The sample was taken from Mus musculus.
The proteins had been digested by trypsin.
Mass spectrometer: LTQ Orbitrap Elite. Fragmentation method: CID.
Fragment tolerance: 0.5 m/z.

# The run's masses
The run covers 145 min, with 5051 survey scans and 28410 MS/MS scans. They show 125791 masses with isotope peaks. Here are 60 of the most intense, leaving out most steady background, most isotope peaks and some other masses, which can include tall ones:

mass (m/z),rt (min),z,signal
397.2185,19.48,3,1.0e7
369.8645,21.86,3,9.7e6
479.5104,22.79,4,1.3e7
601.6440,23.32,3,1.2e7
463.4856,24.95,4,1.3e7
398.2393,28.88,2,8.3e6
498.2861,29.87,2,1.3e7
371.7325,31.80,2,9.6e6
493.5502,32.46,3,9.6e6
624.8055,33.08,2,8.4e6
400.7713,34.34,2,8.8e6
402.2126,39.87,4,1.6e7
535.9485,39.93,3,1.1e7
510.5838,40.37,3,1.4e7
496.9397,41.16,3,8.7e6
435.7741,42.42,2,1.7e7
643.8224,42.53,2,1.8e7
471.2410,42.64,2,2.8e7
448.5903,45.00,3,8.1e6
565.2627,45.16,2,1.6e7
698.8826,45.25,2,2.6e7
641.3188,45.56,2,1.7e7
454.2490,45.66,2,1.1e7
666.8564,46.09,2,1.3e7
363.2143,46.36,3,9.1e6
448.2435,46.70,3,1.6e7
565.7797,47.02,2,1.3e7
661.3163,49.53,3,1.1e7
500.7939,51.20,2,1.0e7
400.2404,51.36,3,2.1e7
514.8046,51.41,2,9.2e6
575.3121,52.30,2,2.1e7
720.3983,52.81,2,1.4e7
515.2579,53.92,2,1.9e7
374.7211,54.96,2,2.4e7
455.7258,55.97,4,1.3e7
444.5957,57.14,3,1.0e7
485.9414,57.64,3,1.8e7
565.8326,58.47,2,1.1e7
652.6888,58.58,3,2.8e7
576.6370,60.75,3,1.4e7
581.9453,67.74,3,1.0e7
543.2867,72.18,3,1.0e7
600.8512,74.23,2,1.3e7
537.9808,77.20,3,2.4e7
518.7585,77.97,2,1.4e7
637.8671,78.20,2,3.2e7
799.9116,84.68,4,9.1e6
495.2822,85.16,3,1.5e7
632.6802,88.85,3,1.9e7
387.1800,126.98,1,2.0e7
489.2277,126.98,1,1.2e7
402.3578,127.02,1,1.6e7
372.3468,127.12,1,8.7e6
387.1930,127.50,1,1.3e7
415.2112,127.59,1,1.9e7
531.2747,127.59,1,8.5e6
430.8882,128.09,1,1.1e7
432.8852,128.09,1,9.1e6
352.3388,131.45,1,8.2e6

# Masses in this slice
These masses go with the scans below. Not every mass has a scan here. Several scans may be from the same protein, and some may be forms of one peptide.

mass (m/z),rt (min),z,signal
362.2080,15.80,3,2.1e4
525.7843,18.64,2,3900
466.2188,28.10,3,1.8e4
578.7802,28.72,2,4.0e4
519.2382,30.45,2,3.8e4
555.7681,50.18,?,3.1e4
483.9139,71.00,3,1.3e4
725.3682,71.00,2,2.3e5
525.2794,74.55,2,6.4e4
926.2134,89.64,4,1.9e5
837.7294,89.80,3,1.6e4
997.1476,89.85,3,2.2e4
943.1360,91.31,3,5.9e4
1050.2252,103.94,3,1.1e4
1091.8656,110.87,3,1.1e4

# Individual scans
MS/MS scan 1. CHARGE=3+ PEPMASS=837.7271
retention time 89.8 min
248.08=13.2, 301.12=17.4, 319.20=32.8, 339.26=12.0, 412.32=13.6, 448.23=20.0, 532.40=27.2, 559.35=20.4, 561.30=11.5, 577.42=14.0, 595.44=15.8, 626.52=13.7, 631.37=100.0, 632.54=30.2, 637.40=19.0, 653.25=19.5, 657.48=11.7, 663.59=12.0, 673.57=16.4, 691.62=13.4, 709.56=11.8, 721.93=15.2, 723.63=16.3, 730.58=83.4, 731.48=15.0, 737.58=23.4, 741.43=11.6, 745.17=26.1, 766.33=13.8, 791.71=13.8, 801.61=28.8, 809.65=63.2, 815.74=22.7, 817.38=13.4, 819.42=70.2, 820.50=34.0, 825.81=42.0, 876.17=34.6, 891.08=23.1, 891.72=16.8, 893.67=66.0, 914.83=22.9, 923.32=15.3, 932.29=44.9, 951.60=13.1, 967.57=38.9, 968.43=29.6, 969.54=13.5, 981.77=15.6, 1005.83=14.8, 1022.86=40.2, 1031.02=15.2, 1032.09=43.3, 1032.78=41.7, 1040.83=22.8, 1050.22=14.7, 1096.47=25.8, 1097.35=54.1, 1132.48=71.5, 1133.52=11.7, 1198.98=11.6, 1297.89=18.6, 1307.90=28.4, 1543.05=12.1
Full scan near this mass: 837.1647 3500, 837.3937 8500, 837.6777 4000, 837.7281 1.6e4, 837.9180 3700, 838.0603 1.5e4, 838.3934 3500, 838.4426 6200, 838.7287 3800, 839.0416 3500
Potential peptides:
#1 C[Carbamidomethyl]SAEEALAHPFFQEYVVEEVR with an M+1 precursor (0.85)
Protein: Phosphorylase b kinase gamma catalytic chain, skeletal muscle/heart isoform (Phkg1, P07934)
What each peak is: {"y5": 631.37, "y6": 730.58, "y19++": 1132.48, "y7": 893.67, "b14++": 809.65, "y15++": 932.29, "y17++": 1032.09, "y8": 1022.86, "y16++": 967.57, "b3": 319.20, "y5 isotope": 632.54, "y4": 532.40, "b13++": 745.17, "y18++": 1096.47, "b15++": 891.08, "b5-H2O": 559.35, "b4": 448.23, "y10": 1297.89, "y15-H2O++": 923.32, "y6 isotope": 731.48, "b5": 577.42, "b2": 248.08, "b9-H2O": 951.60}

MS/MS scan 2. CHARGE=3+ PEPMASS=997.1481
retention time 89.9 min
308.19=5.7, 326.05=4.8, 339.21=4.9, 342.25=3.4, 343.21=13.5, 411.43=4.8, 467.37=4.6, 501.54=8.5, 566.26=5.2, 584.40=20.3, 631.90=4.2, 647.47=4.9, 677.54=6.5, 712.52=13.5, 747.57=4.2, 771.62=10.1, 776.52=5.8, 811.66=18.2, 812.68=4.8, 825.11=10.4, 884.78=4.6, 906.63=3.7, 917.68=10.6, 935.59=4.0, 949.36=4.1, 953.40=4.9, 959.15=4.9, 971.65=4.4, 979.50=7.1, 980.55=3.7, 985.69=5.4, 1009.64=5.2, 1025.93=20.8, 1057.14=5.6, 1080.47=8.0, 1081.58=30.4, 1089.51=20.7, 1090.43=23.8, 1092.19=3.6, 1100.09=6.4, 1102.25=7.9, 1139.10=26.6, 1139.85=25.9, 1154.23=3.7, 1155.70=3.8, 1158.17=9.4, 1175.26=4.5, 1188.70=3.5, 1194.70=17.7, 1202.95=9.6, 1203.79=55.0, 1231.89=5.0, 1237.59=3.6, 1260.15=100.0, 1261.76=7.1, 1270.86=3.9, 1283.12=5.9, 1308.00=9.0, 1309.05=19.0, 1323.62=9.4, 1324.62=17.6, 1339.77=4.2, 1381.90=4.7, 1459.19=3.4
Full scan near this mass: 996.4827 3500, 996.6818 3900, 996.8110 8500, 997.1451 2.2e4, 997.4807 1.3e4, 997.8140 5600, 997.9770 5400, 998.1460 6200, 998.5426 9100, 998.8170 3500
Potential peptides:
#1 NDLQLQVQSEADSLADAEERC[Carbamidomethyl]DQLIK with an M+1 precursor (0.75)
#2 NDLQLQVQSEADSLADAEERC[Carbamidomethyl]DQ[Deamidated]LIK (0.10)
Protein: Myosin-1 (Myh1, Q5SX40)
What each peak is, assuming the first: {"y20++": 1139.10, "y18++": 1025.93, "y19++": 1089.51, "b5": 584.40, "b23++": 1309.05, "b7": 811.66, "b12-NH3": 1324.62, "b3": 343.21, "b6": 712.52, "y16++": 917.68, "b14++": 771.62, "y23++ or b12-H2O": 1323.62, "y4": 501.54, "y10": 1261.76, "y6": 776.52, "b9-NH3": 1009.64, "b7 isotope": 812.68, "b10": 1155.70}

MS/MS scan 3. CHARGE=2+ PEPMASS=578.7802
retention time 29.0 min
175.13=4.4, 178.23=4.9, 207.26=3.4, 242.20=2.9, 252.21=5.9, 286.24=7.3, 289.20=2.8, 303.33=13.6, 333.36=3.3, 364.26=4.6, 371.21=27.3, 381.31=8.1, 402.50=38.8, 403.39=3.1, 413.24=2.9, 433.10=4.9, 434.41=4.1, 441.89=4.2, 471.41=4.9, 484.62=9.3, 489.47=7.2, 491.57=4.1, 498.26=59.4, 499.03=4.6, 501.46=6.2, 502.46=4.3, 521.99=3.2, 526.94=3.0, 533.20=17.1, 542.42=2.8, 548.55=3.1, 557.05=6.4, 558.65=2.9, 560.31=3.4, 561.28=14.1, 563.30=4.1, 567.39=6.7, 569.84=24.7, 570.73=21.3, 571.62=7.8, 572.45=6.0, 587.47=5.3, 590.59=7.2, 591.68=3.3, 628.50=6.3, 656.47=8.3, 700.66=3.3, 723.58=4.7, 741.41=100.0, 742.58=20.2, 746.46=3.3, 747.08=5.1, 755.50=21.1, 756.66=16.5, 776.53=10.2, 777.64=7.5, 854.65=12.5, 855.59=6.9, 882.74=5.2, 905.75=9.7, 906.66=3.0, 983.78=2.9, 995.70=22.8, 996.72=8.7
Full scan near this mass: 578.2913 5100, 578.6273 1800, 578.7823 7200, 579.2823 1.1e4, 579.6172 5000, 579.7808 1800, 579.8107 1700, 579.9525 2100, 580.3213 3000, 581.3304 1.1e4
Potential peptides:
#1 [Gln->pyro-Glu]-QGQC[Carbamidomethyl]QAVVQR (0.95)
Protein: Telethonin (Tcap, O70548)
What each peak is: {"y3": 402.50, "precursor-H2O++": 569.84, "b7": 755.50, "y2": 303.33, "b8": 854.65, "b6": 656.47, "b8 isotope": 855.59, "b5-H2O": 567.39, "y4": 501.46, "y6": 700.66, "y3 isotope": 403.39}

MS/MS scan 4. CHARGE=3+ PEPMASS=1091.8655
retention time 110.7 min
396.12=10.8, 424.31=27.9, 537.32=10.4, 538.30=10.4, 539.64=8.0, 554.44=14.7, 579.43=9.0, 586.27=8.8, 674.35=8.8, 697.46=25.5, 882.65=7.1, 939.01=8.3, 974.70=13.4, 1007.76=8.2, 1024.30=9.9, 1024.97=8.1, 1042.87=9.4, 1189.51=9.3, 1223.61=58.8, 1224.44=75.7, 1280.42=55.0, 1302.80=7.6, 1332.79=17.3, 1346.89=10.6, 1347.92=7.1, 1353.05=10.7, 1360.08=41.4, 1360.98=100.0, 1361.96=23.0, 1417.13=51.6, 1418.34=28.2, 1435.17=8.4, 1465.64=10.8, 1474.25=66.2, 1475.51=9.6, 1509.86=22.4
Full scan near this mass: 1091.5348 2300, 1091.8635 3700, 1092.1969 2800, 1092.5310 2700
Potential peptides:
#1 AAIANLC[Carbamidomethyl]IGDLITAIDGEDTSSMTHLEAQN[Deamidated]K (0.50)
#2 AAIANLC[Carbamidomethyl]IGDLITAIDGEDTSSMTHLEAQ[Deamidated]NK (0.25)
#3 AAIANLC[Carbamidomethyl]IGDLITAIDGEDTSSMTHLEAQNK with an M+1 precursor (0.05)
Protein: PDZ and LIM domain protein 1 (Pdlim1, O70400)
What each peak is, assuming the first: {"y25++": 1360.98, "y23++": 1224.44, "y27++": 1474.25, "y24++": 1280.42, "y26++": 1417.13, "b5-NH3": 424.31, "b7-NH3": 697.46, "y28++": 1509.86, "b6": 554.44, "y18++": 974.70, "y27-NH3++ or y27-H2O++": 1465.64, "y12++": 674.35, "y17++": 939.01, "y19++": 1024.97, "y16++": 882.65}

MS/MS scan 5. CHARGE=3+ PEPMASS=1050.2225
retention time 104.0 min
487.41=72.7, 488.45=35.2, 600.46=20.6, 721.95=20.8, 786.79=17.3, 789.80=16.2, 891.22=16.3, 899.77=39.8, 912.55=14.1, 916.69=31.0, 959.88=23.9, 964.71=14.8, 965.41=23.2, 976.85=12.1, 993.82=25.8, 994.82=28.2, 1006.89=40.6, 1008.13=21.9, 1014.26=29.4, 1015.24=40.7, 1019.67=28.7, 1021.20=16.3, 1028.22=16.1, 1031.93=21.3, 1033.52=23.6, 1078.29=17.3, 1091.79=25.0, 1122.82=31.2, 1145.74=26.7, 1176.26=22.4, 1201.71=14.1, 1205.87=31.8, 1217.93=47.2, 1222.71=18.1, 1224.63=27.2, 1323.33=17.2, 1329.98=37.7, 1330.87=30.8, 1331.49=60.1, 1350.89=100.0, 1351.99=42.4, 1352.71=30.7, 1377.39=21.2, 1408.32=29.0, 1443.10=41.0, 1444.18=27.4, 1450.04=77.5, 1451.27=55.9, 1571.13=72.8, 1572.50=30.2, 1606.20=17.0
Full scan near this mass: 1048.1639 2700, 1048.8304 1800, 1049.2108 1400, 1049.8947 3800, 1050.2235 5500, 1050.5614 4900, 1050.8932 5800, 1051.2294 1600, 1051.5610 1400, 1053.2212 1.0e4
Potential peptides:
#1 RIPYFPANQEILQKVEVEYETLPGWK with an M+1 precursor (0.30)
#2 RIPYFPANQEILQ[Deamidated]KVEVEYETLPGWK (0.20)
#3 RIPYFPANQ[Deamidated]EILQKVEVEYETLPGWK (0.15)
#4 RIPYFPAN[Deamidated]QEILQKVEVEYETLPGWK (0.10)
Protein: Adenylosuccinate synthetase isozyme 1 (Adss1, P28650), if the peptide is right
What each peak is, assuming the first: {"y11": 1350.89, "y12": 1450.04, "b13": 1571.13, "y4": 487.41, "b22++": 1331.49, "y11 isotope": 1351.99, "b12": 1443.10, "b15++": 899.77, "b11": 1329.98, "y9": 1122.82, "b11 isotope": 1330.87, "b24++": 1408.32, "b12 isotope": 1444.18, "b20++": 1224.63, "y8": 993.82, "b8": 959.88, "y5 or b15+++": 600.46, "b18++": 1078.29, "y13++": 789.80}

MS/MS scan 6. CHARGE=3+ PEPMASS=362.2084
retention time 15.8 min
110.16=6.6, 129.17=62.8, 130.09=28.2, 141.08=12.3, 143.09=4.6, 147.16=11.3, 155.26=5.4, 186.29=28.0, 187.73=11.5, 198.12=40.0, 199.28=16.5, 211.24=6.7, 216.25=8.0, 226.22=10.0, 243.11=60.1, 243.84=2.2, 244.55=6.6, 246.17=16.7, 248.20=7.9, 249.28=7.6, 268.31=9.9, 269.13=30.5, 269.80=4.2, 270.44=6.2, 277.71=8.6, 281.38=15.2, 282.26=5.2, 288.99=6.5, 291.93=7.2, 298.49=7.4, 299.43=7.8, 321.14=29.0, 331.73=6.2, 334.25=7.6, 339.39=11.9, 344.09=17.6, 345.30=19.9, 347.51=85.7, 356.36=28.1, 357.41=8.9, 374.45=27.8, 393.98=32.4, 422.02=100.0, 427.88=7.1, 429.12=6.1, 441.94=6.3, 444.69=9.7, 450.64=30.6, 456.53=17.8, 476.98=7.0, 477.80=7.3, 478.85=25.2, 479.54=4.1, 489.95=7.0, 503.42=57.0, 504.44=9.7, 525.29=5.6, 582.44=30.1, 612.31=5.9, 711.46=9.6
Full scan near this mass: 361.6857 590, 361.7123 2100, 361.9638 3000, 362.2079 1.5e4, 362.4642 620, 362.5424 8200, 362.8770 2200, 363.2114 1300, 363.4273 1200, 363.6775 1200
Potential peptides:
#1 GKLPE[Carbamidomethyl]EARK (0.50)
#2 [Carbamidomethyl]-GKLPEEARK (0.20)
#3 GK[Carbamidomethyl]LPEEARK (0.15)
Too few site-determining ions to place the modification firmly.
Protein: Glucose-6-phosphate isomerase (Gpi, P06745)
What each peak is, assuming the first: {"b6-H2O++": 347.51, "y1-H2O": 129.17, "y4": 503.42, "y6++": 393.98, "y7++": 450.64, "b5": 582.44, "b2": 186.29, "y3": 374.45, "y5++": 345.30, "b3-H2O": 281.38, "y3++": 187.73, "y1": 147.16, "y4 isotope": 504.44, "b6": 711.46, "b3": 299.43, "b5++": 291.93}

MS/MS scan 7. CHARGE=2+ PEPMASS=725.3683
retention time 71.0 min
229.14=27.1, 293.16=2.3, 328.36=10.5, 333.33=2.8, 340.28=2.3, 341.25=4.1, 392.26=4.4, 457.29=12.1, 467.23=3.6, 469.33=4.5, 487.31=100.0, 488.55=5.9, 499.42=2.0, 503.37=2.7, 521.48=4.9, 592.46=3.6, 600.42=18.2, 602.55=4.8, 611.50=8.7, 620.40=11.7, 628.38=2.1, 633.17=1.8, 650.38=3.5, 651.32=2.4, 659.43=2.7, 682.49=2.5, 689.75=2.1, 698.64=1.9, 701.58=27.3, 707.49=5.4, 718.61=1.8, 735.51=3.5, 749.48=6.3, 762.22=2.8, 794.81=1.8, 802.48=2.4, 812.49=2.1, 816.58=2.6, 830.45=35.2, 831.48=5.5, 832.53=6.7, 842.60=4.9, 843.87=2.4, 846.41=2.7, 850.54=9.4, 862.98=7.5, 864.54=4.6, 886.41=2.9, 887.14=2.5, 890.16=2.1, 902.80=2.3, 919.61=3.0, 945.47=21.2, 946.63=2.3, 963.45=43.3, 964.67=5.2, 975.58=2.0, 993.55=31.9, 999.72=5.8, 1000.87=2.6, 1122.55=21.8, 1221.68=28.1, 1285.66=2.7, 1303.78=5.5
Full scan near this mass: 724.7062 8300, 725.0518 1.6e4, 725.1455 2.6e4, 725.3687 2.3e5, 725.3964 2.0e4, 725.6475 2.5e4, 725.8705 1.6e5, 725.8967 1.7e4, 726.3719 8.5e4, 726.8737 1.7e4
Potential peptides:
#1 VEVEYETLPGWK (0.99)
Protein: Adenylosuccinate synthetase isozyme 1 (Adss1, P28650)
What each peak is: {"y4": 487.31, "b8": 963.45, "y7": 830.45, "y8": 993.55, "y10": 1221.68, "y6": 701.58, "b2": 229.14, "y9": 1122.55, "b8-H2O": 945.47, "y5": 600.42, "b4": 457.29, "b5": 620.40, "b3": 328.36, "b7": 850.54, "y10++": 611.50, "b7-H2O": 832.53, "b6": 749.48, "b11": 1303.78, "y7 isotope": 831.48, "y4-H2O": 469.33, "a5": 592.46, "y2": 333.33, "b11-H2O": 1285.66, "b8-H2O isotope": 946.63, "y7-H2O": 812.49, "y8-H2O": 975.58}

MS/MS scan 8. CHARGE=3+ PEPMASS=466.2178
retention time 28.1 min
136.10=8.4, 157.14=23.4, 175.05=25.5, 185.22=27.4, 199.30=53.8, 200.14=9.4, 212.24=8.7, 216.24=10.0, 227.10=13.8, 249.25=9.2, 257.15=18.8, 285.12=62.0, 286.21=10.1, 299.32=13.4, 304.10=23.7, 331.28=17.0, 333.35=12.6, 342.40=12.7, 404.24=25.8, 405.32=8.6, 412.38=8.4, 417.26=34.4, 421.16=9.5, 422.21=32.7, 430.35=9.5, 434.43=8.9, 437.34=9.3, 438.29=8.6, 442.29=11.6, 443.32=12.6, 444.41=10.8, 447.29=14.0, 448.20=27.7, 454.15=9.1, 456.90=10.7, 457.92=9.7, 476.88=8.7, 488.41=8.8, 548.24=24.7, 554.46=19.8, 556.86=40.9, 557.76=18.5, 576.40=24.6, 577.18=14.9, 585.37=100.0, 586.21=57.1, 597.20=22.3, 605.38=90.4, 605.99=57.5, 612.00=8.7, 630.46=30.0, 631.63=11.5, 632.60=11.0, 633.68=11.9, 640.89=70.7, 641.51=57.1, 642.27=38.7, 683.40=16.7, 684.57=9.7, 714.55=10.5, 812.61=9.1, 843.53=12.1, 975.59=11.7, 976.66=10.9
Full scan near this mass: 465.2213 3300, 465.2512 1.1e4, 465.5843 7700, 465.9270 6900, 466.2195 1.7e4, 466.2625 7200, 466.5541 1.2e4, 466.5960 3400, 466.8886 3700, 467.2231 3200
Potential peptides:
#1 HFHYEEHLER (0.99)
Protein: Regulator of cell cycle RGCC (Rgcc, Q9DBX1)
What each peak is: {"b4": 585.37, "b2": 285.12, "y8++": 556.86, "y3": 417.26, "b3 or b6++": 422.21, "y9++": 630.46, "b3-H2O": 404.24, "y1": 175.05, "y2": 304.10, "y1-H2O": 157.14, "y4": 554.46, "a2": 257.15, "y5": 683.40, "y5++": 342.40, "b6": 843.53, "y7": 975.59, "y5 isotope": 684.57, "y7++": 488.41, "b9++": 612.00, "b3-H2O isotope": 405.32, "Y immonium": 136.10}

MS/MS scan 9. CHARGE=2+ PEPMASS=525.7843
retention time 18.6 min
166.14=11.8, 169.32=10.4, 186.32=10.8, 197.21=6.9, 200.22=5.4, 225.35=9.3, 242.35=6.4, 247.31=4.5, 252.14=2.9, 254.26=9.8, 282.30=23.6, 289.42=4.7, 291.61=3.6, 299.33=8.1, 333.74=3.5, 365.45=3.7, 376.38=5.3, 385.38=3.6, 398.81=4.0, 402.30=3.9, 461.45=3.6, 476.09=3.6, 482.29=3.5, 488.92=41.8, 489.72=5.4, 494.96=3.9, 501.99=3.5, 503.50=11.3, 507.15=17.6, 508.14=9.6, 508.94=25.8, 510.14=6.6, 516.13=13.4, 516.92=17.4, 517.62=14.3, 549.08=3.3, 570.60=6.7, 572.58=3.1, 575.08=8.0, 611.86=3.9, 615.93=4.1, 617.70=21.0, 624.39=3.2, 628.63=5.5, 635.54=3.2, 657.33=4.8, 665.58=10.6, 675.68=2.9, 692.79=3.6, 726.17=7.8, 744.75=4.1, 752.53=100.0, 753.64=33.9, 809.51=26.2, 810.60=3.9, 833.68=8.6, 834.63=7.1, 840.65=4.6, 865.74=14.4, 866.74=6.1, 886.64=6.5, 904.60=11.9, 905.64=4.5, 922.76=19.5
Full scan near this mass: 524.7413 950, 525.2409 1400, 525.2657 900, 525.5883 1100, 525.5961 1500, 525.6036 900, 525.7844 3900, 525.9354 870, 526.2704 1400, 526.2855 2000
Potential peptides:
#1 [Carbamidomethyl]-KLSSAMSAAK (0.40)
#2 K[Carbamidomethyl]LSSAMSAAK (0.35)
Too few site-determining ions to place the modification firmly.
Protein: Malate dehydrogenase, cytoplasmic (Mdh1, P14152), if the peptide is right
What each peak is, assuming the first: {"y8": 752.53, "y8 isotope": 753.64, "b2-NH3": 282.30, "precursor-H2O++": 516.92, "y9": 865.74, "b9": 904.60, "b1": 186.32, "y7": 665.58, "y5++": 254.26, "b8": 833.68, "b2": 299.33, "b9-H2O": 886.64, "y9 isotope": 866.74, "y2-H2O": 200.22, "y4": 376.38, "y3": 289.42, "b9 isotope": 905.64, "b6": 675.68}

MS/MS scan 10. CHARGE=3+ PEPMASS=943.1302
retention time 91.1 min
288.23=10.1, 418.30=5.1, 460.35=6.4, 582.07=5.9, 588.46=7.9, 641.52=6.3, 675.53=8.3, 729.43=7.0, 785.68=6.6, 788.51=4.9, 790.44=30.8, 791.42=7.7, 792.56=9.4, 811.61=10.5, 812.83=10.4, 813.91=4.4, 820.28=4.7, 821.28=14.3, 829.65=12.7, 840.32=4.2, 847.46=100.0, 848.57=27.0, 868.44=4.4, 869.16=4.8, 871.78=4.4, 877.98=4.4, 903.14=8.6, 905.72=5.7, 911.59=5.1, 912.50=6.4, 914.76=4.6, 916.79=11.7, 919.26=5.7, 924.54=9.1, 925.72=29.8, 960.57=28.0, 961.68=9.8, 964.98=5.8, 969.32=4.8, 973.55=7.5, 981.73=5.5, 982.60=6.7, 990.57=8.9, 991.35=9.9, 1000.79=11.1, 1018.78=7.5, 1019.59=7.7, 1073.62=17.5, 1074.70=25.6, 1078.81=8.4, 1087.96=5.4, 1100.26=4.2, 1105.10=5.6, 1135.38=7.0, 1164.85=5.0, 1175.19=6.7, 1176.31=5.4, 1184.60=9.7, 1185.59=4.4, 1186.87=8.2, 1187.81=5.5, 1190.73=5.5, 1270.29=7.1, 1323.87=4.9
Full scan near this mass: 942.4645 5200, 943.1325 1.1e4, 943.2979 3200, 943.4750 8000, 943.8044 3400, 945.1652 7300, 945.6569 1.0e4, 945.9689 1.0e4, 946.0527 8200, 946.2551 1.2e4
Potential peptides:
#1 NTDYFSQLKDN[Deamidated]SNIILLGDSQGDLR (0.25)
#2 N[Deamidated]TDYFSQLKDNSNIILLGDSQGDLR (0.25)
#3 NTDYFSQLKDNSN[Deamidated]IILLGDSQGDLR (0.20)
#4 NTDYFSQ[Deamidated]LKDNSNIILLGDSQGDLR (0.10)
Too few site-determining ions to place the modification firmly.
Protein: Cytosolic 5'-nucleotidase 3A (Nt5c3a, Q9D020)
What each peak is, assuming the first: {"y8": 847.46, "y7": 790.44, "b16-H2O++": 925.72, "y9": 960.57, "y8 isotope": 848.57, "y10": 1073.62, "b14++": 821.28, "y2": 288.23, "b17++": 991.35, "y9 isotope": 961.68, "b21++ or a10": 1184.60, "y6": 675.53, "y11": 1186.87, "y5": 588.46, "y7 isotope": 791.42, "b18++": 1019.59, "y4": 460.35, "y11 isotope": 1187.81, "b15++": 877.98}

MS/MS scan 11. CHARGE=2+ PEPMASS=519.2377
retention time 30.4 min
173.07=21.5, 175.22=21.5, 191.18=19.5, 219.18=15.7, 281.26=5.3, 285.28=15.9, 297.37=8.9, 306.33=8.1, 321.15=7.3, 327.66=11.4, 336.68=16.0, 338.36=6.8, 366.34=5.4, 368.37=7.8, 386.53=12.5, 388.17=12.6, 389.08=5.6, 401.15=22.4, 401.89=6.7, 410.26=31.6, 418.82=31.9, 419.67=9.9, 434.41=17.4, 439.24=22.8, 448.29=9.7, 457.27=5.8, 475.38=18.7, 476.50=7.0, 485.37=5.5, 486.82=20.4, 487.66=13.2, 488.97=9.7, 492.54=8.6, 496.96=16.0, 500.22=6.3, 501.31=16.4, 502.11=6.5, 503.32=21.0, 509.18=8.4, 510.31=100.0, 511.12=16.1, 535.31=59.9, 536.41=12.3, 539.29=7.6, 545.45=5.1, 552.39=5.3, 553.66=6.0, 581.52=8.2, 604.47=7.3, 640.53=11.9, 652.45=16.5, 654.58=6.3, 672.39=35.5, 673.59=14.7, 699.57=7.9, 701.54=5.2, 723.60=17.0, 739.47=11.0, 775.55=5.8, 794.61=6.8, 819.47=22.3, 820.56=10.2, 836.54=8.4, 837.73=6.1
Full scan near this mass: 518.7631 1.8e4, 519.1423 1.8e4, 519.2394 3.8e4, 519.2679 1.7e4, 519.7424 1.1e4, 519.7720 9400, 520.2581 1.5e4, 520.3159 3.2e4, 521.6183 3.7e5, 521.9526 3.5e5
Potential peptides:
#1 SMFHTQMR (0.99)
Protein: Histone-lysine N-methyltransferase Smyd1 (Smyd1, P97443)
What each peak is: {"precursor-H2O++": 510.31, "y4": 535.31, "y5": 672.39, "y6++": 410.26, "y6": 819.47, "y1": 175.22, "b4": 503.32, "a2": 191.18, "y3": 434.41, "b2": 219.18, "y4 isotope": 536.41, "y6 isotope": 820.56, "y2": 306.33, "b5": 604.47, "a3": 338.36, "b4-H2O": 485.37, "b3": 366.34}

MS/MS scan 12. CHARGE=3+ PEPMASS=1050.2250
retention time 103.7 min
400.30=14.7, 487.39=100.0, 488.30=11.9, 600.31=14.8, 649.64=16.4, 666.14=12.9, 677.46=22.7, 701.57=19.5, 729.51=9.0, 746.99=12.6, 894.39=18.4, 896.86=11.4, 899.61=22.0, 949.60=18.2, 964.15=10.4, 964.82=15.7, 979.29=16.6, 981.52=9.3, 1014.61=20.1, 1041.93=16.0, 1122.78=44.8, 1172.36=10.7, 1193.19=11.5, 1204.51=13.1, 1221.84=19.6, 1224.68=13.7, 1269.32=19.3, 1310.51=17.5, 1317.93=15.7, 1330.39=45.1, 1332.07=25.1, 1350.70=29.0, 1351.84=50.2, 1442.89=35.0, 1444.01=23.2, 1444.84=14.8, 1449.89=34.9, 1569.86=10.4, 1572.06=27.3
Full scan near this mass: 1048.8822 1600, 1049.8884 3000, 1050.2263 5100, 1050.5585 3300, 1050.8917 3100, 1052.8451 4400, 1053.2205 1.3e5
Potential peptides:
#1 RIPYFPANQEILQKVEVEYETLPGWK with an M+1 precursor (0.60)
#2 RIPYFPAN[Deamidated]QEILQKVEVEYETLPGWK (0.15)
#3 RIPYFPANQ[Deamidated]EILQKVEVEYETLPGWK (0.10)
Protein: Adenylosuccinate synthetase isozyme 1 (Adss1, P28650), if the peptide is right
What each peak is, assuming the first: {"y4": 487.39, "y9": 1122.78, "b12": 1442.89, "y12": 1449.89, "y11": 1350.70, "b12 isotope": 1444.01, "b5": 677.46, "b15++": 899.61, "y10": 1221.84, "y6": 701.57, "y4 isotope": 488.30, "b16++": 964.15}

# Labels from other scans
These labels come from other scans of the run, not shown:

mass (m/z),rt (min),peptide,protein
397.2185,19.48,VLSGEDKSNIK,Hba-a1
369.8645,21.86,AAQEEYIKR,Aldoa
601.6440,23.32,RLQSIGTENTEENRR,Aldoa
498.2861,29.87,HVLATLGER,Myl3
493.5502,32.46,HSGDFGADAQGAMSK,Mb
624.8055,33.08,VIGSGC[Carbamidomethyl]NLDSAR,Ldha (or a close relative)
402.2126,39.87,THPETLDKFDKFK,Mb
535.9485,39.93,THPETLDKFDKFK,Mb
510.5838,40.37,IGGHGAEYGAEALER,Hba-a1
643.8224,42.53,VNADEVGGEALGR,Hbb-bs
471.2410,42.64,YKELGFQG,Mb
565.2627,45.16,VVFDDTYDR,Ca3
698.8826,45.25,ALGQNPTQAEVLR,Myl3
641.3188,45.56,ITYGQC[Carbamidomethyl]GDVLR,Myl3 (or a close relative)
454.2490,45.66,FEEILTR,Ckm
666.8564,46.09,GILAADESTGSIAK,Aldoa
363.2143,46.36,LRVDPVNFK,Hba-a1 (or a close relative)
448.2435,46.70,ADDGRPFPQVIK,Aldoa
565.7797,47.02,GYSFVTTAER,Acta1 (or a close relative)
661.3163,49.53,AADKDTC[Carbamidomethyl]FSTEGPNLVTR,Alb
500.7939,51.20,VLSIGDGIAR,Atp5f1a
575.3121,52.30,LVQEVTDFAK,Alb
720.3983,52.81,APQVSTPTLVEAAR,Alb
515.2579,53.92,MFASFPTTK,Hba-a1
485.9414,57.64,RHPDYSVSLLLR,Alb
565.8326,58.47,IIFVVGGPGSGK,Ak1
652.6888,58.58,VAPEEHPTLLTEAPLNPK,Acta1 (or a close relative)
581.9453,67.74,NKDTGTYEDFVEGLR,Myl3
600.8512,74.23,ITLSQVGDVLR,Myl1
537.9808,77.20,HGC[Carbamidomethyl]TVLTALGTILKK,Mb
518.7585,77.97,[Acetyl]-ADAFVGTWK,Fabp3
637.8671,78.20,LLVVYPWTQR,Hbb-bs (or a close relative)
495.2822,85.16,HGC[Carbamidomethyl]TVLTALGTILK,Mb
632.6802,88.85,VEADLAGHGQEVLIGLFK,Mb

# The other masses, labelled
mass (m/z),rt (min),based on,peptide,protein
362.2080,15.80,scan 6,GKLPE[Carbamidomethyl]EARK (site uncertain),Gpi
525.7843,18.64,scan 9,[Carbamidomethyl]-KLSSAMSAAK (only a guess),"Mdh1, if the peptide is right"
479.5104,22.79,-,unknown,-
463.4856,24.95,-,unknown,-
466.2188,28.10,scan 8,HFHYEEHLER,Rgcc
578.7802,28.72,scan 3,[Gln->pyro-Glu]-QGQC[Carbamidomethyl]QAVVQR,Tcap
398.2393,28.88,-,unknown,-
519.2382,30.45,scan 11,SMFHTQMR,Smyd1
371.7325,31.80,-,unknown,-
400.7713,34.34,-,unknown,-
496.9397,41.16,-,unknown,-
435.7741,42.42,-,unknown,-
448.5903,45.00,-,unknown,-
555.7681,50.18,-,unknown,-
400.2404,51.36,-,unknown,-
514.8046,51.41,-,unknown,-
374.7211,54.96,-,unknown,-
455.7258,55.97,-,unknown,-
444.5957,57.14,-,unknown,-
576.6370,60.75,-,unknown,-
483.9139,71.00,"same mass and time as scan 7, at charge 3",VEVEYETLPGWK,Adss1
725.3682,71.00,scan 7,VEVEYETLPGWK,Adss1
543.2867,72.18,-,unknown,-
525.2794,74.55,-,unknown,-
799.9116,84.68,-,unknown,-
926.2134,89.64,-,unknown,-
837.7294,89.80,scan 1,C[Carbamidomethyl]SAEEALAHPFFQEYVVEEVR with an M+1 precursor,Phkg1
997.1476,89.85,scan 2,NDLQLQVQSEADSLADAEERC[Carbamidomethyl]DQLIK with an M+1 precursor (modification uncertain),Myh1
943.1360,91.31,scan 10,NTDYFSQLKDN[Deamidated]SNIILLGDSQGDLR (site uncertain),Nt5c3a
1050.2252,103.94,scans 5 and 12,RIPYFPANQEILQKVEVEYETLPGWK with an M+1 precursor (uncertain),"Adss1, if the peptide is right"
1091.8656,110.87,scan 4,AAIANLC[Carbamidomethyl]IGDLITAIDGEDTSSMTHLEAQN[Deamidated]K (modification uncertain),Pdlim1
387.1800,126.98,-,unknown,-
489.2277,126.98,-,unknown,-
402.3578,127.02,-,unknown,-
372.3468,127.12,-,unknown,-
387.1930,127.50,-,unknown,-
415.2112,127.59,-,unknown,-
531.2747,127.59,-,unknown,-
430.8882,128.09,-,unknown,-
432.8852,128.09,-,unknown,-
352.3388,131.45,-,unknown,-